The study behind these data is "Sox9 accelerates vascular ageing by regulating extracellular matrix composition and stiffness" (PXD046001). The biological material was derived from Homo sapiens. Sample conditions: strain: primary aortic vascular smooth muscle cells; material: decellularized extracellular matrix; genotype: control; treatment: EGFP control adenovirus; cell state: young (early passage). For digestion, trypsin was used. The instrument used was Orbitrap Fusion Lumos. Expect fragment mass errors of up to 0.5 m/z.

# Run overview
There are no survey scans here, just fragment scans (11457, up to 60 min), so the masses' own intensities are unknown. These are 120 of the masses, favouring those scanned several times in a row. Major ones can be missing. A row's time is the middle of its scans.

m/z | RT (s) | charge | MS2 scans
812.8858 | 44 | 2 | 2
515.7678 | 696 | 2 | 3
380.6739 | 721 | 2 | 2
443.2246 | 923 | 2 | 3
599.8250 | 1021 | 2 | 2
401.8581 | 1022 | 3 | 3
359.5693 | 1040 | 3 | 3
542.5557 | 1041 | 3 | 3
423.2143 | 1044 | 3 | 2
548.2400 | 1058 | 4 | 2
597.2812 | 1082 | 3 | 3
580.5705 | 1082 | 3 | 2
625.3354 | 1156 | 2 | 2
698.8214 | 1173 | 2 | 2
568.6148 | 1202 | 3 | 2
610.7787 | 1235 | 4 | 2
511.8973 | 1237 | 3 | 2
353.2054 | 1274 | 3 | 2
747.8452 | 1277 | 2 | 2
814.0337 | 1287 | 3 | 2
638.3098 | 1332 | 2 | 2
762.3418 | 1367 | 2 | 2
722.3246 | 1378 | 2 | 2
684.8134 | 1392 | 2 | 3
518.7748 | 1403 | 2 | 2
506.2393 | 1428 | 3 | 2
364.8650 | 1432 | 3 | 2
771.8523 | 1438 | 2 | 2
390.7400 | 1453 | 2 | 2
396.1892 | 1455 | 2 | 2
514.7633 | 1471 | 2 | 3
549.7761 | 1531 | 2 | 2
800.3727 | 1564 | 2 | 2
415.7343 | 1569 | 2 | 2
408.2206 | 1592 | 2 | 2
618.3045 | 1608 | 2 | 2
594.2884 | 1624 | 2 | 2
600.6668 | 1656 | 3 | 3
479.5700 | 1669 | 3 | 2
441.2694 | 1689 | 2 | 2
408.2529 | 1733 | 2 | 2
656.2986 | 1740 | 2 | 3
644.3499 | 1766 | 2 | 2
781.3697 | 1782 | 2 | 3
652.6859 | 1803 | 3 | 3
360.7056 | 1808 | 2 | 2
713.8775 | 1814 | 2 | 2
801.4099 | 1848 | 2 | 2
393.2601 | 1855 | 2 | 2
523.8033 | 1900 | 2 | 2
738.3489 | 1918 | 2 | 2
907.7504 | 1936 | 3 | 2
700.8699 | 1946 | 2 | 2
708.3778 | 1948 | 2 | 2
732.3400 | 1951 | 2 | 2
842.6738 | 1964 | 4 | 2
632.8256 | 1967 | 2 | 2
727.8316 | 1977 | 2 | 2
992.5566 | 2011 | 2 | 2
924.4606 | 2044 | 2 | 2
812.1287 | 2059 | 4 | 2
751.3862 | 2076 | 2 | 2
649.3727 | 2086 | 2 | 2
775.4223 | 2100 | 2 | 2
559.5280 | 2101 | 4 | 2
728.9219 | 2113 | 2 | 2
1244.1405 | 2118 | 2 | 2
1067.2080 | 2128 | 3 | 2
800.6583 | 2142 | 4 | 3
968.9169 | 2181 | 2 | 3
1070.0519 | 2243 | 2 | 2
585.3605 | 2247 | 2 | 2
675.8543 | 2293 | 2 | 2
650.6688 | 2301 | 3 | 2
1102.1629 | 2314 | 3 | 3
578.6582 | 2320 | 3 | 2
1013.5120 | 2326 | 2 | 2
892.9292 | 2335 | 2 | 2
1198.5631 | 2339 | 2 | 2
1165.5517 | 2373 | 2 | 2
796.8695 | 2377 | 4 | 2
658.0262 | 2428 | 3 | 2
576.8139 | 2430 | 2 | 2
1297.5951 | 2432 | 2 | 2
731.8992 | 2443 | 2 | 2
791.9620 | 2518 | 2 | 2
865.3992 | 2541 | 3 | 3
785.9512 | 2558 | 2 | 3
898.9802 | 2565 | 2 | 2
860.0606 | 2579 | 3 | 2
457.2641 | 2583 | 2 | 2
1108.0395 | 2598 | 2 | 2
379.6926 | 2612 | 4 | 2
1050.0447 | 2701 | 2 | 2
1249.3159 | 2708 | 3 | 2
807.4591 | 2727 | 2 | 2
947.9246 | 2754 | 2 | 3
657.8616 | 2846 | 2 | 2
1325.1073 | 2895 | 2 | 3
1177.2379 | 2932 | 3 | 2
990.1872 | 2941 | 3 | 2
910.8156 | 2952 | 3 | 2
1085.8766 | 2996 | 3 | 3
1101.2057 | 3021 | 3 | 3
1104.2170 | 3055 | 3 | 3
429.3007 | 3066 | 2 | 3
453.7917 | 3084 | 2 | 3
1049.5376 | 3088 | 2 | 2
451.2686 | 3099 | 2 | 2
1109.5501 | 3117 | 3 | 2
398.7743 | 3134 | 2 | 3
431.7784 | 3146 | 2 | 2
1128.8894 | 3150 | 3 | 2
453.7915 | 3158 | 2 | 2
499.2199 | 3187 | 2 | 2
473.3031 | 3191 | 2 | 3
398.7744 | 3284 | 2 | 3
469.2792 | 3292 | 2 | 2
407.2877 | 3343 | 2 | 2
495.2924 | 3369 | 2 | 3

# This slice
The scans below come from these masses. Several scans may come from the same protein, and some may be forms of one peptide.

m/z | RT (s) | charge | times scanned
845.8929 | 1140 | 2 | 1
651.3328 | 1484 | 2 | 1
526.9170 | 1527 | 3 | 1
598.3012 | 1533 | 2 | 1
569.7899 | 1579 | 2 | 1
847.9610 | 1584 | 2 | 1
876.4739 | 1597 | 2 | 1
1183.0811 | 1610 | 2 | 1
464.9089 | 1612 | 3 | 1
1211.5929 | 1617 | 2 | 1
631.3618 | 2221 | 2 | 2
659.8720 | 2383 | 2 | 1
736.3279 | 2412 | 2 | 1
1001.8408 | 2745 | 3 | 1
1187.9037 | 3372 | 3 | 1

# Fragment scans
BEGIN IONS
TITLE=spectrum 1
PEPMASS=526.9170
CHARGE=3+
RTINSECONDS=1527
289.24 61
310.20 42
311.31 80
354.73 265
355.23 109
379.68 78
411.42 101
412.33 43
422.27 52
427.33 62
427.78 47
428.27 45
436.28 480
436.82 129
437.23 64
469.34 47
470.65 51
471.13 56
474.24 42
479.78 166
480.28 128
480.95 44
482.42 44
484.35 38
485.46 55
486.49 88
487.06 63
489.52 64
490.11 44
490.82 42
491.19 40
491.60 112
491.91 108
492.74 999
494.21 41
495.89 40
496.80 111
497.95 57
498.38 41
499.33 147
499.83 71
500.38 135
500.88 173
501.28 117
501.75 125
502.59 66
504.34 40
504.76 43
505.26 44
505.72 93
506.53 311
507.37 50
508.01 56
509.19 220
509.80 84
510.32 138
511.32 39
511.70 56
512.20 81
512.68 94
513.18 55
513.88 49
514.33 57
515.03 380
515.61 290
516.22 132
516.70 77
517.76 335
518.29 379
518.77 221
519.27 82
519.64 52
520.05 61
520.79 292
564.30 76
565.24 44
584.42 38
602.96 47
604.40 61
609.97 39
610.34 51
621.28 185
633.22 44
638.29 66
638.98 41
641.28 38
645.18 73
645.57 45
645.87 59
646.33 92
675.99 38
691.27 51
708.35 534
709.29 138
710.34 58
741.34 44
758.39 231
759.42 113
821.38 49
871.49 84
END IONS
Call: QVC(+57.02)EQLISGQM(+15.99)NR
P(correct): 99%
Protein: Collagen alpha-1(XII) chain (COL12A1, Q99715)
Fragment matches:
- y2, 289.24
- y6++, 354.73
- y7++, 411.42
- y3 or b7++, 436.28
- b8++, 479.78
- b4-H2O or b9-H2O++, 499.33
- y4, 564.30
- y5, 621.28
- y6, 708.35
- y6 iso1, 709.29
- b6, 758.39
- b6 iso1, 759.42
- y7, 821.38
- b7, 871.49

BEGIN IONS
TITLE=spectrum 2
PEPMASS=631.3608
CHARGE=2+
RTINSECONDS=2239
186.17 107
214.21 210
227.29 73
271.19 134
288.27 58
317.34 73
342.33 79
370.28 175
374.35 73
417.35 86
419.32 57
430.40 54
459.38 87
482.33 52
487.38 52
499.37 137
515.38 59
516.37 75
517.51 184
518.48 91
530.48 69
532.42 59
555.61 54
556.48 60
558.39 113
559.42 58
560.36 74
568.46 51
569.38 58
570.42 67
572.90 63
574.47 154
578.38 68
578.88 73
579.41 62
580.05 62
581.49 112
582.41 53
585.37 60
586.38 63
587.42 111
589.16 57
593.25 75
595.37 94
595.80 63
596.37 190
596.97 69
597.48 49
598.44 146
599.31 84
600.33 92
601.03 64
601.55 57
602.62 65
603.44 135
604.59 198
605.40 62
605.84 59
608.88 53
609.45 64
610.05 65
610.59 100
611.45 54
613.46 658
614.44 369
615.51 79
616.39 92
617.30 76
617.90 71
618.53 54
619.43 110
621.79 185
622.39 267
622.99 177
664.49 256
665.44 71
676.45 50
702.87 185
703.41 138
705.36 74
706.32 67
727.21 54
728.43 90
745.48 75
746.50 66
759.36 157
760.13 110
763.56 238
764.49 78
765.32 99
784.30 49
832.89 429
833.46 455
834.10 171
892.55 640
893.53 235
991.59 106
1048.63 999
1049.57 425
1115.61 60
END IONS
Call: NVGVEVFSLGIK
P(correct): 99%
Protein: Collagen alpha-1(XII) chain (COL12A1, Q99715)
Fragment matches:
- a2, 186.17
- b2, 214.21
- b3, 271.19
- y3, 317.34
- a4, 342.33
- b4, 370.28
- y4, 430.40
- b5-NH3, 482.33
- b5, 499.37
- y5, 517.51
- a6, 570.42
- y11++, 574.47
- b6, 598.44
- precursor-H2O++, 622.39
- y6, 664.49
- y6 iso1, 665.44
- b7-NH3, 728.43
- b7, 745.48
- y7, 763.56
- y7 iso1, 764.49
- y8, 892.55
- y8 iso1, 893.53
- y9, 991.59
- y10, 1048.63
- y10 iso1, 1049.57
- b11, 1115.61

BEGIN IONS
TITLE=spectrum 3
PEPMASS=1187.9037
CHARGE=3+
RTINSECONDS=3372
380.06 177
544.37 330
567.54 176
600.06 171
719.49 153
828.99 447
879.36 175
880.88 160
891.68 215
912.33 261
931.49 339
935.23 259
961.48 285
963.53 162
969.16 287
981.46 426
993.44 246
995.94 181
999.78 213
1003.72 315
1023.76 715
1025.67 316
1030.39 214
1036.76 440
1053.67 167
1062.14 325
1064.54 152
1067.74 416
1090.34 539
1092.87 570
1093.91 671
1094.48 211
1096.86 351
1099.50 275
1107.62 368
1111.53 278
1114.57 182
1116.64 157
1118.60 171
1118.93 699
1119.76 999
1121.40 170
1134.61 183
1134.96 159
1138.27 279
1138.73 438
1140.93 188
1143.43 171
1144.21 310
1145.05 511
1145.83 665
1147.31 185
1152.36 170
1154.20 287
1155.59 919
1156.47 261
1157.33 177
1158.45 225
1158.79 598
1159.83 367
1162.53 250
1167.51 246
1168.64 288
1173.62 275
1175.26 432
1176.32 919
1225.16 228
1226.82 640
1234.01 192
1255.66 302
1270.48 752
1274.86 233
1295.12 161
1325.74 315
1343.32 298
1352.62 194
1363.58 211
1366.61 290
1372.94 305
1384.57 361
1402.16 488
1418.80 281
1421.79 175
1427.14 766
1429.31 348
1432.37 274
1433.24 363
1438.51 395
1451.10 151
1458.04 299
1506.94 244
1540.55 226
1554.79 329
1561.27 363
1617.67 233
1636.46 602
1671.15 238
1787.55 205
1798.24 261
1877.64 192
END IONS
Call: ENPLDSSVEFMQIWRKYDADSSGFISAAELR
P(correct): 90%
Protein: Secretagogin (SCGN, O76038)
Fragment matches:
- y9, 963.53
- b16++, 981.46
- b27+++, 1025.67
- y18++, 1036.76
- b17-H2O++, 1053.67
- y19++, 1092.87
- b10, 1118.60
- y30+++, 1145.05
- b19++, 1155.59
- b24++, 1402.16
- y14, 1438.51
- y27++, 1554.79

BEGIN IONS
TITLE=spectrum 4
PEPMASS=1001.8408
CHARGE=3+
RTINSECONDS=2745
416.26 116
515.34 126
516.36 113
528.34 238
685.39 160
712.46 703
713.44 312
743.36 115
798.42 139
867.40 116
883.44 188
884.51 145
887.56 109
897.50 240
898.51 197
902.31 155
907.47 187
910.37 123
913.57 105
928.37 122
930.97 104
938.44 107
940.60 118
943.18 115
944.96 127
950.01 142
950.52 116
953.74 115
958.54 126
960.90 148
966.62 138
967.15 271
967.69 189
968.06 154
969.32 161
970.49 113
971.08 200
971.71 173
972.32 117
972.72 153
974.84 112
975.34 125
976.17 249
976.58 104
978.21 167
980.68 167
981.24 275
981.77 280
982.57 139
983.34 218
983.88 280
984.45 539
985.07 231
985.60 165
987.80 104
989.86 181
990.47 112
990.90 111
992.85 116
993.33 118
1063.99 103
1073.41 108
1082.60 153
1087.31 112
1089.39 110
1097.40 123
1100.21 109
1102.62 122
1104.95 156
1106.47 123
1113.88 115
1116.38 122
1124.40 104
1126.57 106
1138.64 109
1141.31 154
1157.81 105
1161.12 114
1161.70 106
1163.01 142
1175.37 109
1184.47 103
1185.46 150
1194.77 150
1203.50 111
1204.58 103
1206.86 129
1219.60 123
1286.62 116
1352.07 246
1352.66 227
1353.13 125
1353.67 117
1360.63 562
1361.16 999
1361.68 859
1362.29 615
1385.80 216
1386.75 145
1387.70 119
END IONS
Call: (+57.02)-LIPDTLYSVNLVALYSDGEGNPSPAQGR
P(correct): 35%
Protein: Collagen alpha-1(XII) chain (COL12A1, Q99715), if the peptide is right
Fragment matches:
- y5, 528.34
- y7, 712.46
- y7 iso1, 713.44
- y9, 883.44
- y12, 1184.47
- b11, 1286.62
- y26++, 1360.63
- b12, 1385.80

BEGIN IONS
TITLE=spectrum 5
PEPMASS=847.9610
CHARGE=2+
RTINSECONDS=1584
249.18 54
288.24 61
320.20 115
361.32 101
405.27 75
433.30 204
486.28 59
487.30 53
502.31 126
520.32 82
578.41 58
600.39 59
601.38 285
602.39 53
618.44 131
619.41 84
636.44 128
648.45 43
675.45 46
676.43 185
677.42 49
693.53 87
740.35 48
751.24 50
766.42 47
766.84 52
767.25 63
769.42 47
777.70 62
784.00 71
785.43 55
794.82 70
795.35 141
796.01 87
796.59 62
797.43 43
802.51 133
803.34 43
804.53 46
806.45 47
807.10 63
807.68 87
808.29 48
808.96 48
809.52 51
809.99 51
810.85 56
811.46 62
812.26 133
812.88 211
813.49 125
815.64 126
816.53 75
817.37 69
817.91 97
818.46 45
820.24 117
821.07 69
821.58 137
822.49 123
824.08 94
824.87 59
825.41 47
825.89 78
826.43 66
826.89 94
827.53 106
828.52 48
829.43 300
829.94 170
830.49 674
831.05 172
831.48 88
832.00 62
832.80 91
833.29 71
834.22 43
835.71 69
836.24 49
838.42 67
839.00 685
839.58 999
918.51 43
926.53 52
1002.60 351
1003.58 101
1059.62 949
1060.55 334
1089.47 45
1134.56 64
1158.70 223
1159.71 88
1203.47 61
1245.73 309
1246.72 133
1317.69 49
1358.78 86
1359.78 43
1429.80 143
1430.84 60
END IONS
Call: QHALSVGPQTTTLSVR
P(correct): 99%
Protein: Collagen alpha-1(XII) chain (COL12A1, Q99715)
Fragment matches:
- b2-NH3, 249.18
- b3-NH3, 320.20
- y3, 361.32
- b4-NH3, 433.30
- b5-NH3, 520.32
- b6-H2O, 618.44
- b6, 636.44
- b7-H2O, 675.45
- y6, 676.43
- y6 iso1, 677.42
- b7, 693.53
- y15++, 784.00
- precursor-H2O++, 839.00
- b9, 918.51
- y9, 1002.60
- y9 iso1, 1003.58
- y10, 1059.62
- y10 iso1, 1060.55
- y11, 1158.70
- y11 iso1, 1159.71
- y12, 1245.73
- y12 iso1, 1246.72
- b13-NH3, 1317.69
- y13, 1358.78
- y13 iso1, 1359.78
- y14, 1429.80
- y14 iso1, 1430.84

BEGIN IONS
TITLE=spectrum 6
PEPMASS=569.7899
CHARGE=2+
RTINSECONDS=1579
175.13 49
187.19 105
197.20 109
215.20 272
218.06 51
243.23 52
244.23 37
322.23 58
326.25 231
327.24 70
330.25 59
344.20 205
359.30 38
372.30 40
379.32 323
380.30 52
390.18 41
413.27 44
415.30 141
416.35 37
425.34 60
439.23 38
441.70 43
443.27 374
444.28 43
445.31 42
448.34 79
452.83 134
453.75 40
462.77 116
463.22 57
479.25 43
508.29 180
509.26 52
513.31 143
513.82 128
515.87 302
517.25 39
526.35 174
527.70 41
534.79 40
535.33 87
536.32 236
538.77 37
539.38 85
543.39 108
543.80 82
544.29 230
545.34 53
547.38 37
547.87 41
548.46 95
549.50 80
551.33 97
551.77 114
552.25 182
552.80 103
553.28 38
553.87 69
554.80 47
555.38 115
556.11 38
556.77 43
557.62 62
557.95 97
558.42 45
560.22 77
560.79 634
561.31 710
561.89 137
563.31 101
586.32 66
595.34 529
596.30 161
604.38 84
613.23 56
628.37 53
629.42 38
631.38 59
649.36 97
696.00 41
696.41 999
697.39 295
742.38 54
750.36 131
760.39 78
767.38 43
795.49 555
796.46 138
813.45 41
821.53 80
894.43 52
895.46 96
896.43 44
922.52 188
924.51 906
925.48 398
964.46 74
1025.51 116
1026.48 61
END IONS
Call: ITEVTSEGFR
P(correct): 99%
Protein: Collagen alpha-1(XII) chain (COL12A1, Q99715)
Fragment matches:
- y1, 175.13
- a2, 187.19
- b2-H2O, 197.20
- b2, 215.20
- y2, 322.23
- b3-H2O, 326.25
- b3, 344.20
- y3, 379.32
- y3 iso1, 380.30
- a4, 415.30
- b4-H2O, 425.34
- b4, 443.27
- b4 iso1, 444.28
- y8++, 462.77
- y4, 508.29
- y4 iso1, 509.26
- y9++, 513.31
- b5-H2O, 526.35
- b5, 544.29
- b5 iso1, 545.34
- precursor-H2O++, 560.79
- y5, 595.34
- y5 iso1, 596.30
- b6, 631.38
- y6, 696.41
- y6 iso1, 697.39
- b7-H2O, 742.38
- b7, 760.39
- y7, 795.49
- y7 iso1, 796.46
- y8, 924.51
- y8 iso1, 925.48
- b9, 964.46
- y9, 1025.51
- y9 iso1, 1026.48

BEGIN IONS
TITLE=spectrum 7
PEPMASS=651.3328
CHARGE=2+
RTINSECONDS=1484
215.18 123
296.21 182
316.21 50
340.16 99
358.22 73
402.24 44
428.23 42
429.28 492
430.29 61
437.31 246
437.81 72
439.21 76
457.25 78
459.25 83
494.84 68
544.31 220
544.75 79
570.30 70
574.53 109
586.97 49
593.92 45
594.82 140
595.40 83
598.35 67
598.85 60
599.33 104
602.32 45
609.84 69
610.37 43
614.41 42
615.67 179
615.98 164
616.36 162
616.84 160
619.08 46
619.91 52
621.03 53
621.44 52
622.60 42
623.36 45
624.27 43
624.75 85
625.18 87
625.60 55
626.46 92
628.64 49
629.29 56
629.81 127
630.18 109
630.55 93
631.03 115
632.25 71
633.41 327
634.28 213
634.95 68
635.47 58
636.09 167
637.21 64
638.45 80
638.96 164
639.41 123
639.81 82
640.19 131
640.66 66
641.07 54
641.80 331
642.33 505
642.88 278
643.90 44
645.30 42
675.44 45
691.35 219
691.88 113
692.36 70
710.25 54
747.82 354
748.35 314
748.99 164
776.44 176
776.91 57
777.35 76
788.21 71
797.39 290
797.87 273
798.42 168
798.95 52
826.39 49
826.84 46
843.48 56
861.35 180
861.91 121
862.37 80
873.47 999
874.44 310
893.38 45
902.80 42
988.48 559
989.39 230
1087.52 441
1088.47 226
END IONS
Call: not identified

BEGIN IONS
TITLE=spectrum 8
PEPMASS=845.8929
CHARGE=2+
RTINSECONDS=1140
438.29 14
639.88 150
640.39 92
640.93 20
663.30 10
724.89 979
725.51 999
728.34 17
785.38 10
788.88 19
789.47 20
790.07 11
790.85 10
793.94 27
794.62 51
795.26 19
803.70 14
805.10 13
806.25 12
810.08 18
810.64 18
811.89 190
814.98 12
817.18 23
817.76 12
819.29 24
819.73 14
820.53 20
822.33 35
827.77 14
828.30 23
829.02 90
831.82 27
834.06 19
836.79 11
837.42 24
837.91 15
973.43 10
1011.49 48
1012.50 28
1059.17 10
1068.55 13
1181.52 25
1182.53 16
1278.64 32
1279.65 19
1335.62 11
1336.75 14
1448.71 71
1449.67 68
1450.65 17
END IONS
Call: NQP(+15.99)GPP(+15.99)GP(+15.99)P(+15.99)GPP(+15.99)GSAGAR
P(correct): 65%
Next best: NQP(+15.99)GPP(+15.99)GP(+15.99)P(+15.99)GP(+15.99)PGSAGAR - 5%
The fragments leave the site open.
Protein: Collagen alpha-1(XII) chain (COL12A1, Q99715), if the peptide is right
Fragment matches (first sequence):
- y14++, 639.88
- y16++, 724.89
- y11, 1011.49
- y11 iso1, 1012.50
- y13, 1181.52
- y13 iso1, 1182.53
- y14, 1278.64
- y14 iso1, 1279.65
- y16, 1448.71
- y16 iso1, 1449.67

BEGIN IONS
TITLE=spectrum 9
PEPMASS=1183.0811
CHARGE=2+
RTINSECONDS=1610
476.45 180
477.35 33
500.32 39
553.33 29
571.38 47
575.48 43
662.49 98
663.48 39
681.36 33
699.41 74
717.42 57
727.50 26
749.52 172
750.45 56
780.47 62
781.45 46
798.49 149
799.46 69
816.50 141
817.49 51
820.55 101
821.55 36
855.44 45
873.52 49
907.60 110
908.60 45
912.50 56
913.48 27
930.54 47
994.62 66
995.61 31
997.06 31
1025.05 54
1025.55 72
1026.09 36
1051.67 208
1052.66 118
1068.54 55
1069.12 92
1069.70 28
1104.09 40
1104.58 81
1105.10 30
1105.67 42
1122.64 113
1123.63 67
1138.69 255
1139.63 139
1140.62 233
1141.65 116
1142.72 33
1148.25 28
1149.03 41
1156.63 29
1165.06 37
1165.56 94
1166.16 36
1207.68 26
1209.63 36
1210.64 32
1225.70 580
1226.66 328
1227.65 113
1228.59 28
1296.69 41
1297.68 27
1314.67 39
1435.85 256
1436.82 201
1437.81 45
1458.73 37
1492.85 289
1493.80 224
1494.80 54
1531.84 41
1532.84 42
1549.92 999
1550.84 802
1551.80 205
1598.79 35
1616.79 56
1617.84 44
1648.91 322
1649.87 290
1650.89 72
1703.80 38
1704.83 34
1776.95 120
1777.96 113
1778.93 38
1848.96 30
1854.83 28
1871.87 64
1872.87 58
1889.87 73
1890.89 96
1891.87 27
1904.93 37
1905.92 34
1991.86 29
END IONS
Call: ASASGSGAQVGGPISSGSSASSVTVTR
P(correct): 99%
Protein: Prelamin-A/C (LMNA, P02545)
Fragment matches:
- y4, 476.45
- y4 iso1, 477.35
- b7-H2O, 500.32
- b8-H2O, 571.38
- y5, 575.48
- y6, 662.49
- y6 iso1, 663.48
- b9-H2O, 699.41
- b9, 717.42
- y7, 749.52
- y7 iso1, 750.45
- b10-H2O, 798.49
- b10, 816.50
- b10 iso1, 817.49
- y8, 820.55
- y8 iso1, 821.55
- b11-H2O, 855.44
- b11, 873.52
- y9, 907.60
- y9 iso1, 908.60
- b12-H2O, 912.50
- b12, 930.54
- y10, 994.62
- y10 iso1, 995.61
- y11, 1051.67
- y11 iso1, 1052.66
- b14-H2O, 1122.64
- y12, 1138.69
- y12 iso1, 1139.63
- b14, 1140.62
- b14 iso1, 1141.65
- y13-H2O, 1207.68
- b15-H2O, 1209.63
- y13, 1225.70
- y13 iso1, 1226.66
- b16-H2O, 1296.69
- b16, 1314.67
- y15, 1435.85
- y15 iso1, 1436.82
- b18, 1458.73
- y16, 1492.85
- y16 iso1, 1493.80
- y17-H2O, 1531.84
- y17-NH3, 1532.84
- y17, 1549.92
- y17 iso1, 1550.84
- b20-H2O, 1598.79
- b20, 1616.79
- b20 iso1, 1617.84
- y18, 1648.91
- y18 iso1, 1649.87
- b21, 1703.80
- b21 iso1, 1704.83
- y19, 1776.95
- y19 iso1, 1777.96
- b23-H2O, 1871.87
- b23, 1889.87
- b23 iso1, 1890.89

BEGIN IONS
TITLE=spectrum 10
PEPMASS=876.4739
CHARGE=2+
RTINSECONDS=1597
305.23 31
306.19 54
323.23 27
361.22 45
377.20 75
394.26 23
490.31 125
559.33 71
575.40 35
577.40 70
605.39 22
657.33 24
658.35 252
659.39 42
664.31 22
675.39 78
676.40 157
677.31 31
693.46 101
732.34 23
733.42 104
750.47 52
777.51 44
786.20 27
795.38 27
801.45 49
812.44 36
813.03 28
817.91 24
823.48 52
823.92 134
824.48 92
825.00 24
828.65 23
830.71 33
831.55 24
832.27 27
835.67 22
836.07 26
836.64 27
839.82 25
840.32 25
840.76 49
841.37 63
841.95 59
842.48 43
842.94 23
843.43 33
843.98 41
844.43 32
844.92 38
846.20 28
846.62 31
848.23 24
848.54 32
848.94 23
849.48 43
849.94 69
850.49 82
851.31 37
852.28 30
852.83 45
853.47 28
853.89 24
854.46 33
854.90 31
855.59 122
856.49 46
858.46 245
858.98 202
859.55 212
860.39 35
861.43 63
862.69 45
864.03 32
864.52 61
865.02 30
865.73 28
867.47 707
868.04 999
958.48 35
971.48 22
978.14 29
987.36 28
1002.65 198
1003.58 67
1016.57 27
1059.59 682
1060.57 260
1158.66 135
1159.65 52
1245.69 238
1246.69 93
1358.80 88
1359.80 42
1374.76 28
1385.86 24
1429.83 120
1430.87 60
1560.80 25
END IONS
Against scan 5, the neutral mass is about 57.03 Da heavier. The peaks in common include that scan's y3, y9, y10, y11, y12, y13 and y14. Moved by the same mass: that scan's b6 to 693.46, b7 to 750.47.
Call: QH(+57.02)ALSVGPQTTTLSVR
P(correct): 75%
Protein: Collagen alpha-1(XII) chain (COL12A1, Q99715), if the peptide is right
Fragment matches:
- b2-H2O, 305.23
- b2-NH3, 306.19
- b2, 323.23
- y3, 361.22
- b3-NH3, 377.20
- b3, 394.26
- b4-NH3, 490.31
- y5, 575.40
- y6-H2O, 658.35
- b6-H2O, 675.39
- y6 or b6-NH3, 676.40
- b6, 693.46
- b7-H2O, 732.34
- b7-NH3, 733.42
- b7, 750.47
- y7, 777.51
- precursor-H2O++, 867.47
- b9-NH3, 958.48
- y9, 1002.65
- y9 iso1, 1003.58
- y10, 1059.59
- y10 iso1, 1060.57
- y11, 1158.66
- y12, 1245.69
- y12 iso1, 1246.69
- y13, 1358.80
- y13 iso1, 1359.80
- b13-NH3, 1374.76
- y14, 1429.83
- y14 iso1, 1430.87
- b15-NH3, 1560.80

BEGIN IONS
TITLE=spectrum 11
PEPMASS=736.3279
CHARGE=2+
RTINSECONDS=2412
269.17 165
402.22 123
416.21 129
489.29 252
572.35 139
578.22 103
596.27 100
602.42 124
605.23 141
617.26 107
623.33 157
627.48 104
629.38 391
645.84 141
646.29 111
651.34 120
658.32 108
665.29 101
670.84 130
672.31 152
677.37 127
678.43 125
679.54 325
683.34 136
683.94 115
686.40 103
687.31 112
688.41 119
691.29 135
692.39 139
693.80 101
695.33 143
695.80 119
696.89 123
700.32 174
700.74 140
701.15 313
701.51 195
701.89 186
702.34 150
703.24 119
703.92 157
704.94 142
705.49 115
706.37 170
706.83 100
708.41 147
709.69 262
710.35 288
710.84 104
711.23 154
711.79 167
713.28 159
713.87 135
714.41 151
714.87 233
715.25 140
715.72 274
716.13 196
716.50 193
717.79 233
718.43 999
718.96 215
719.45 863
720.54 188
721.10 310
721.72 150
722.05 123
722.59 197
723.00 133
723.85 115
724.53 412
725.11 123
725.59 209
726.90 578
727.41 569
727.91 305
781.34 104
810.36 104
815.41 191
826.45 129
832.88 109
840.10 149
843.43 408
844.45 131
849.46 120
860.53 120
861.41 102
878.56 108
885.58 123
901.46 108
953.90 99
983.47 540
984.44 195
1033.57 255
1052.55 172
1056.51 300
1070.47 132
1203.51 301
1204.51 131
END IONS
Call: TNWSPAGENVFSY
P(correct): 99%
Protein: Collagen alpha-1(XII) chain (COL12A1, Q99715)
Fragment matches:
- y2, 269.17
- b3, 402.22
- y3, 416.21
- b4, 489.29
- y5, 629.38
- precursor-H2O++, 726.90
- y7, 815.41
- b8, 843.43
- b8 iso1, 844.45
- y9, 983.47
- y9 iso1, 984.44
- y10-H2O, 1052.55
- b10, 1056.51
- y10, 1070.47
- b11, 1203.51
- b11 iso1, 1204.51

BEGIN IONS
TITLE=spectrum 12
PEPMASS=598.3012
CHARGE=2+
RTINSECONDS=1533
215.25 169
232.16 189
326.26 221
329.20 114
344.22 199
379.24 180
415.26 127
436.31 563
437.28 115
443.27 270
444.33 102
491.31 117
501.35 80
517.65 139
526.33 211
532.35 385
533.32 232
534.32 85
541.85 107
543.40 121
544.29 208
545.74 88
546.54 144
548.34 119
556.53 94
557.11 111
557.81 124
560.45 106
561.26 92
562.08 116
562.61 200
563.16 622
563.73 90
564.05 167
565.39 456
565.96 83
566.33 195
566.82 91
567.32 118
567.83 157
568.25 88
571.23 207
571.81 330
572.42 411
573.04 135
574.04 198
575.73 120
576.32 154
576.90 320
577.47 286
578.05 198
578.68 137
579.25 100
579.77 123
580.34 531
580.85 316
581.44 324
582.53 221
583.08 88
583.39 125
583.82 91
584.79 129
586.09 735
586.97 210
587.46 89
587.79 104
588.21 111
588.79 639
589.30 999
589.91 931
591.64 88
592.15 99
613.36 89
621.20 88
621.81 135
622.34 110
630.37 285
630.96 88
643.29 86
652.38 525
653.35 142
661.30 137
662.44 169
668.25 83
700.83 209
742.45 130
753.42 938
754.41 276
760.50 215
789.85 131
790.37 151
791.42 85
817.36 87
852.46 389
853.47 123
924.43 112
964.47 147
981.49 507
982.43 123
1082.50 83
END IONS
Call: no peptide assigned

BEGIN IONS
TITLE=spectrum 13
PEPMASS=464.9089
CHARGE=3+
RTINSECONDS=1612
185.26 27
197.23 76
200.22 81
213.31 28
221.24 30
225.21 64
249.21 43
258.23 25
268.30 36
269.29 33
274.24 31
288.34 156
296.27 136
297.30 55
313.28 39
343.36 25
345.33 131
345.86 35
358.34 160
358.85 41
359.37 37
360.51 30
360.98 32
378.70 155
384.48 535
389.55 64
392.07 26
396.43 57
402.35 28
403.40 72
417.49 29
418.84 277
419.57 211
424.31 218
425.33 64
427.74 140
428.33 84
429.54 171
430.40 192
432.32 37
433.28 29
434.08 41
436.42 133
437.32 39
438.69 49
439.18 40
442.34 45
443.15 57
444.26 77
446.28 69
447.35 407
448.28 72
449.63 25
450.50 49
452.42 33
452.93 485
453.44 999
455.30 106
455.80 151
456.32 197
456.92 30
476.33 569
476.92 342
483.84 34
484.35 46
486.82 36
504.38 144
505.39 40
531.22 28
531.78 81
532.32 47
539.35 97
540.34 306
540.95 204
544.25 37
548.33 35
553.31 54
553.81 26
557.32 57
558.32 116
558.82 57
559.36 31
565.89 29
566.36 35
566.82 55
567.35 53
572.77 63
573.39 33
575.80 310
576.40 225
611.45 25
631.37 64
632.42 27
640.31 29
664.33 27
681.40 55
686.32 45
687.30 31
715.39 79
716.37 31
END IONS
Call: LAEYGAASPSSAIR
P(correct): 90%
Protein: Homeobox protein Hox-D1 (HOXD1, Q9GZZ0)
Fragment matches:
- y2, 288.34
- y4-H2O, 428.33
- y9++, 430.40
- y4, 446.28
- y11++, 540.34

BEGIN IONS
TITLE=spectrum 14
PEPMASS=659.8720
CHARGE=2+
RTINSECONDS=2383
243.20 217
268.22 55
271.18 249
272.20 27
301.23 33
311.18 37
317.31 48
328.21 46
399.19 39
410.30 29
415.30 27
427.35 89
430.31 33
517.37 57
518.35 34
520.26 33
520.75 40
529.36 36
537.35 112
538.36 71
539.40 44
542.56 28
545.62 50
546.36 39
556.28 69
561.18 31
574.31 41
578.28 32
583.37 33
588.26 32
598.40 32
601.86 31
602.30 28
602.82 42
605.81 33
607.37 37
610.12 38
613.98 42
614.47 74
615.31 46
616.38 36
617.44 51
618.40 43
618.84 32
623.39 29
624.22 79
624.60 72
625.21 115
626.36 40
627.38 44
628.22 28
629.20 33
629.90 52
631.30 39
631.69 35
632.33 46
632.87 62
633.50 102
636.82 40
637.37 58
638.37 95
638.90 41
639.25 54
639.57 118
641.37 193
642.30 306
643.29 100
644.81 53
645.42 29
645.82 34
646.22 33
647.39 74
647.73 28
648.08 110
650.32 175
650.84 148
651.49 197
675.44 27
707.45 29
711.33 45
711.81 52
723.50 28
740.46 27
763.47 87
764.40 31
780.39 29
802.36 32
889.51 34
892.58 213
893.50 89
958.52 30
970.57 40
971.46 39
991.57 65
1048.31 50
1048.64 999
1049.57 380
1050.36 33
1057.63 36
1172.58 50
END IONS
Relative to scan 2, the neutral mass is about 57.02 Da heavier. Recurring here: that scan's y3, y4, y5, y7, y8, y9 and y10. Shifted by that mass: that scan's b2 to 271.18, b3 to 328.21, b4 to 427.35, b5 to 556.28, b7 to 802.36.
Call: (+57.02)-NVGVEVFSLGIK
P(correct): 65%
Protein: Collagen alpha-1(XII) chain (COL12A1, Q99715), if the peptide is right
Fragment matches:
- a2 or y2-NH3, 243.20
- b2, 271.18
- b3-NH3, 311.18
- y3, 317.31
- b3, 328.21
- b4-NH3, 410.30
- b4, 427.35
- y4, 430.31
- y5, 517.37
- b5, 556.28
- b6-H2O, 637.37
- b6-NH3, 638.37
- y6-NH3, 647.39
- precursor-H2O++, 650.84
- y7, 763.47
- y7 iso1, 764.40
- b7, 802.36
- b8, 889.51
- y8, 892.58
- y8 iso1, 893.50
- y9, 991.57
- y10, 1048.64
- y10 iso1, 1049.57
- b11, 1172.58

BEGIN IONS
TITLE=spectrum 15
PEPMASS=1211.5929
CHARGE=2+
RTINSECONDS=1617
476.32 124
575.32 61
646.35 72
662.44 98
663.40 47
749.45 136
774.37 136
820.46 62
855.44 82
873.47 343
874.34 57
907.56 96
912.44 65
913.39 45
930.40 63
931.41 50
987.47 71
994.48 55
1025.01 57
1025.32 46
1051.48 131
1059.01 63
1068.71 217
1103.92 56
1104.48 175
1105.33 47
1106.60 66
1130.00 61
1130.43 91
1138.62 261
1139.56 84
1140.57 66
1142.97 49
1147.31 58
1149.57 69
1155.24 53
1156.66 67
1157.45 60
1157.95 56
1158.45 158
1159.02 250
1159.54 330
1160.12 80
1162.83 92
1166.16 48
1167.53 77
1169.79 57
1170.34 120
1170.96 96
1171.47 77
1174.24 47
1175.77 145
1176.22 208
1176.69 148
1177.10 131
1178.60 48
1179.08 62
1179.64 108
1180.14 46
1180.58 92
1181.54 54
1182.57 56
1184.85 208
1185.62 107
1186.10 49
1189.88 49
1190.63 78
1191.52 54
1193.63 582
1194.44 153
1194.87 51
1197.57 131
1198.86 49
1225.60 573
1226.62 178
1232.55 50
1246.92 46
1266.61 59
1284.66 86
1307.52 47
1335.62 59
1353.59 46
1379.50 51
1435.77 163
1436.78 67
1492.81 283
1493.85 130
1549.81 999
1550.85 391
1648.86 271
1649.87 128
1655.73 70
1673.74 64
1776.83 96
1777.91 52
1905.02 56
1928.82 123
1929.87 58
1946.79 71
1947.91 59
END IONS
Against scan 9, the neutral mass is about 57.02 Da heavier. Shared peaks include scan 9's y11, y12, y13, y15, y16, y17, y18 and y19. Shifted by that mass: that scan's b9 to 774.37, b10 to 873.47, b11 to 930.40, b12 to 987.47, b14 to 1197.57.
Call: (+57.02)-ASASGSGAQVGGPISSGSSASSVTVTR
P(correct): 55%
Protein: Prelamin-A/C (LMNA, P02545), if the peptide is right
Fragment matches:
- y4, 476.32
- b8, 646.35
- y6, 662.44
- y6 iso1, 663.40
- y7, 749.45
- b9, 774.37
- y8, 820.46
- b10-H2O, 855.44
- b10, 873.47
- b10 iso1, 874.34
- y9, 907.56
- b11-H2O, 912.44
- b11, 930.40
- b12, 987.47
- y10, 994.48
- y23++, 1025.01
- y11, 1051.48
- y24++, 1068.71
- y12, 1138.62
- y12 iso1, 1139.56
- b14-H2O, 1179.64
- b14, 1197.57
- y13, 1225.60
- y13 iso1, 1226.62
- b15-H2O, 1266.61
- b15, 1284.66
- b16-H2O, 1353.59
- y15, 1435.77
- y15 iso1, 1436.78
- y16, 1492.81
- y16 iso1, 1493.85
- y17, 1549.81
- y17 iso1, 1550.85
- y18, 1648.86
- y18 iso1, 1649.87
- b20-H2O, 1655.73
- b20, 1673.74
- y19, 1776.83
- y19 iso1, 1777.91
- y21, 1905.02
- b23, 1946.79
- b23 iso1, 1947.91

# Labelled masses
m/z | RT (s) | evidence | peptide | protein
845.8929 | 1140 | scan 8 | NQP(+15.99)GPP(+15.99)GP(+15.99)P(+15.99)GPP(+15.99)GSAGAR (uncertain) | COL12A1, if the peptide is right
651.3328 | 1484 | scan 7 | unknown | -
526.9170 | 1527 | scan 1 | QVC(+57.02)EQLISGQM(+15.99)NR | COL12A1
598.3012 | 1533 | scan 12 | unknown | -
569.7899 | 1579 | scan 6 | ITEVTSEGFR | COL12A1
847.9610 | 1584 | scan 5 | QHALSVGPQTTTLSVR | COL12A1
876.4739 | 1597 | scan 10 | QH(+57.02)ALSVGPQTTTLSVR (uncertain) | COL12A1, if the peptide is right
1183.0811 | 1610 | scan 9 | ASASGSGAQVGGPISSGSSASSVTVTR | LMNA
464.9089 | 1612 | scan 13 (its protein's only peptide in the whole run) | LAEYGAASPSSAIR | HOXD1 (rests on one peptide)
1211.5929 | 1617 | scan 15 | (+57.02)-ASASGSGAQVGGPISSGSSASSVTVTR (uncertain) | LMNA, if the peptide is right
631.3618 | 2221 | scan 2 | NVGVEVFSLGIK | COL12A1
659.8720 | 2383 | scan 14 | (+57.02)-NVGVEVFSLGIK (uncertain) | COL12A1, if the peptide is right
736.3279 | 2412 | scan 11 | TNWSPAGENVFSY | COL12A1
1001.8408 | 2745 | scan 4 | (+57.02)-LIPDTLYSVNLVALYSDGEGNPSPAQGR (only a guess) | COL12A1, if the peptide is right
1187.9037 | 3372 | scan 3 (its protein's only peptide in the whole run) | ENPLDSSVEFMQIWRKYDADSSGFISAAELR | SCGN (rests on one peptide)

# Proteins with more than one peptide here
- Scans 1, 2, 5, 6 and 11: 5 peptides of Collagen alpha-1(XII) chain (COL12A1, Q99715). These scans cover residues 266-277, 377-392, 650-662, 1663-1672 and 2910-2922 of its 3063 residues. Scans 4, 8, 10 and 14 may belong here too.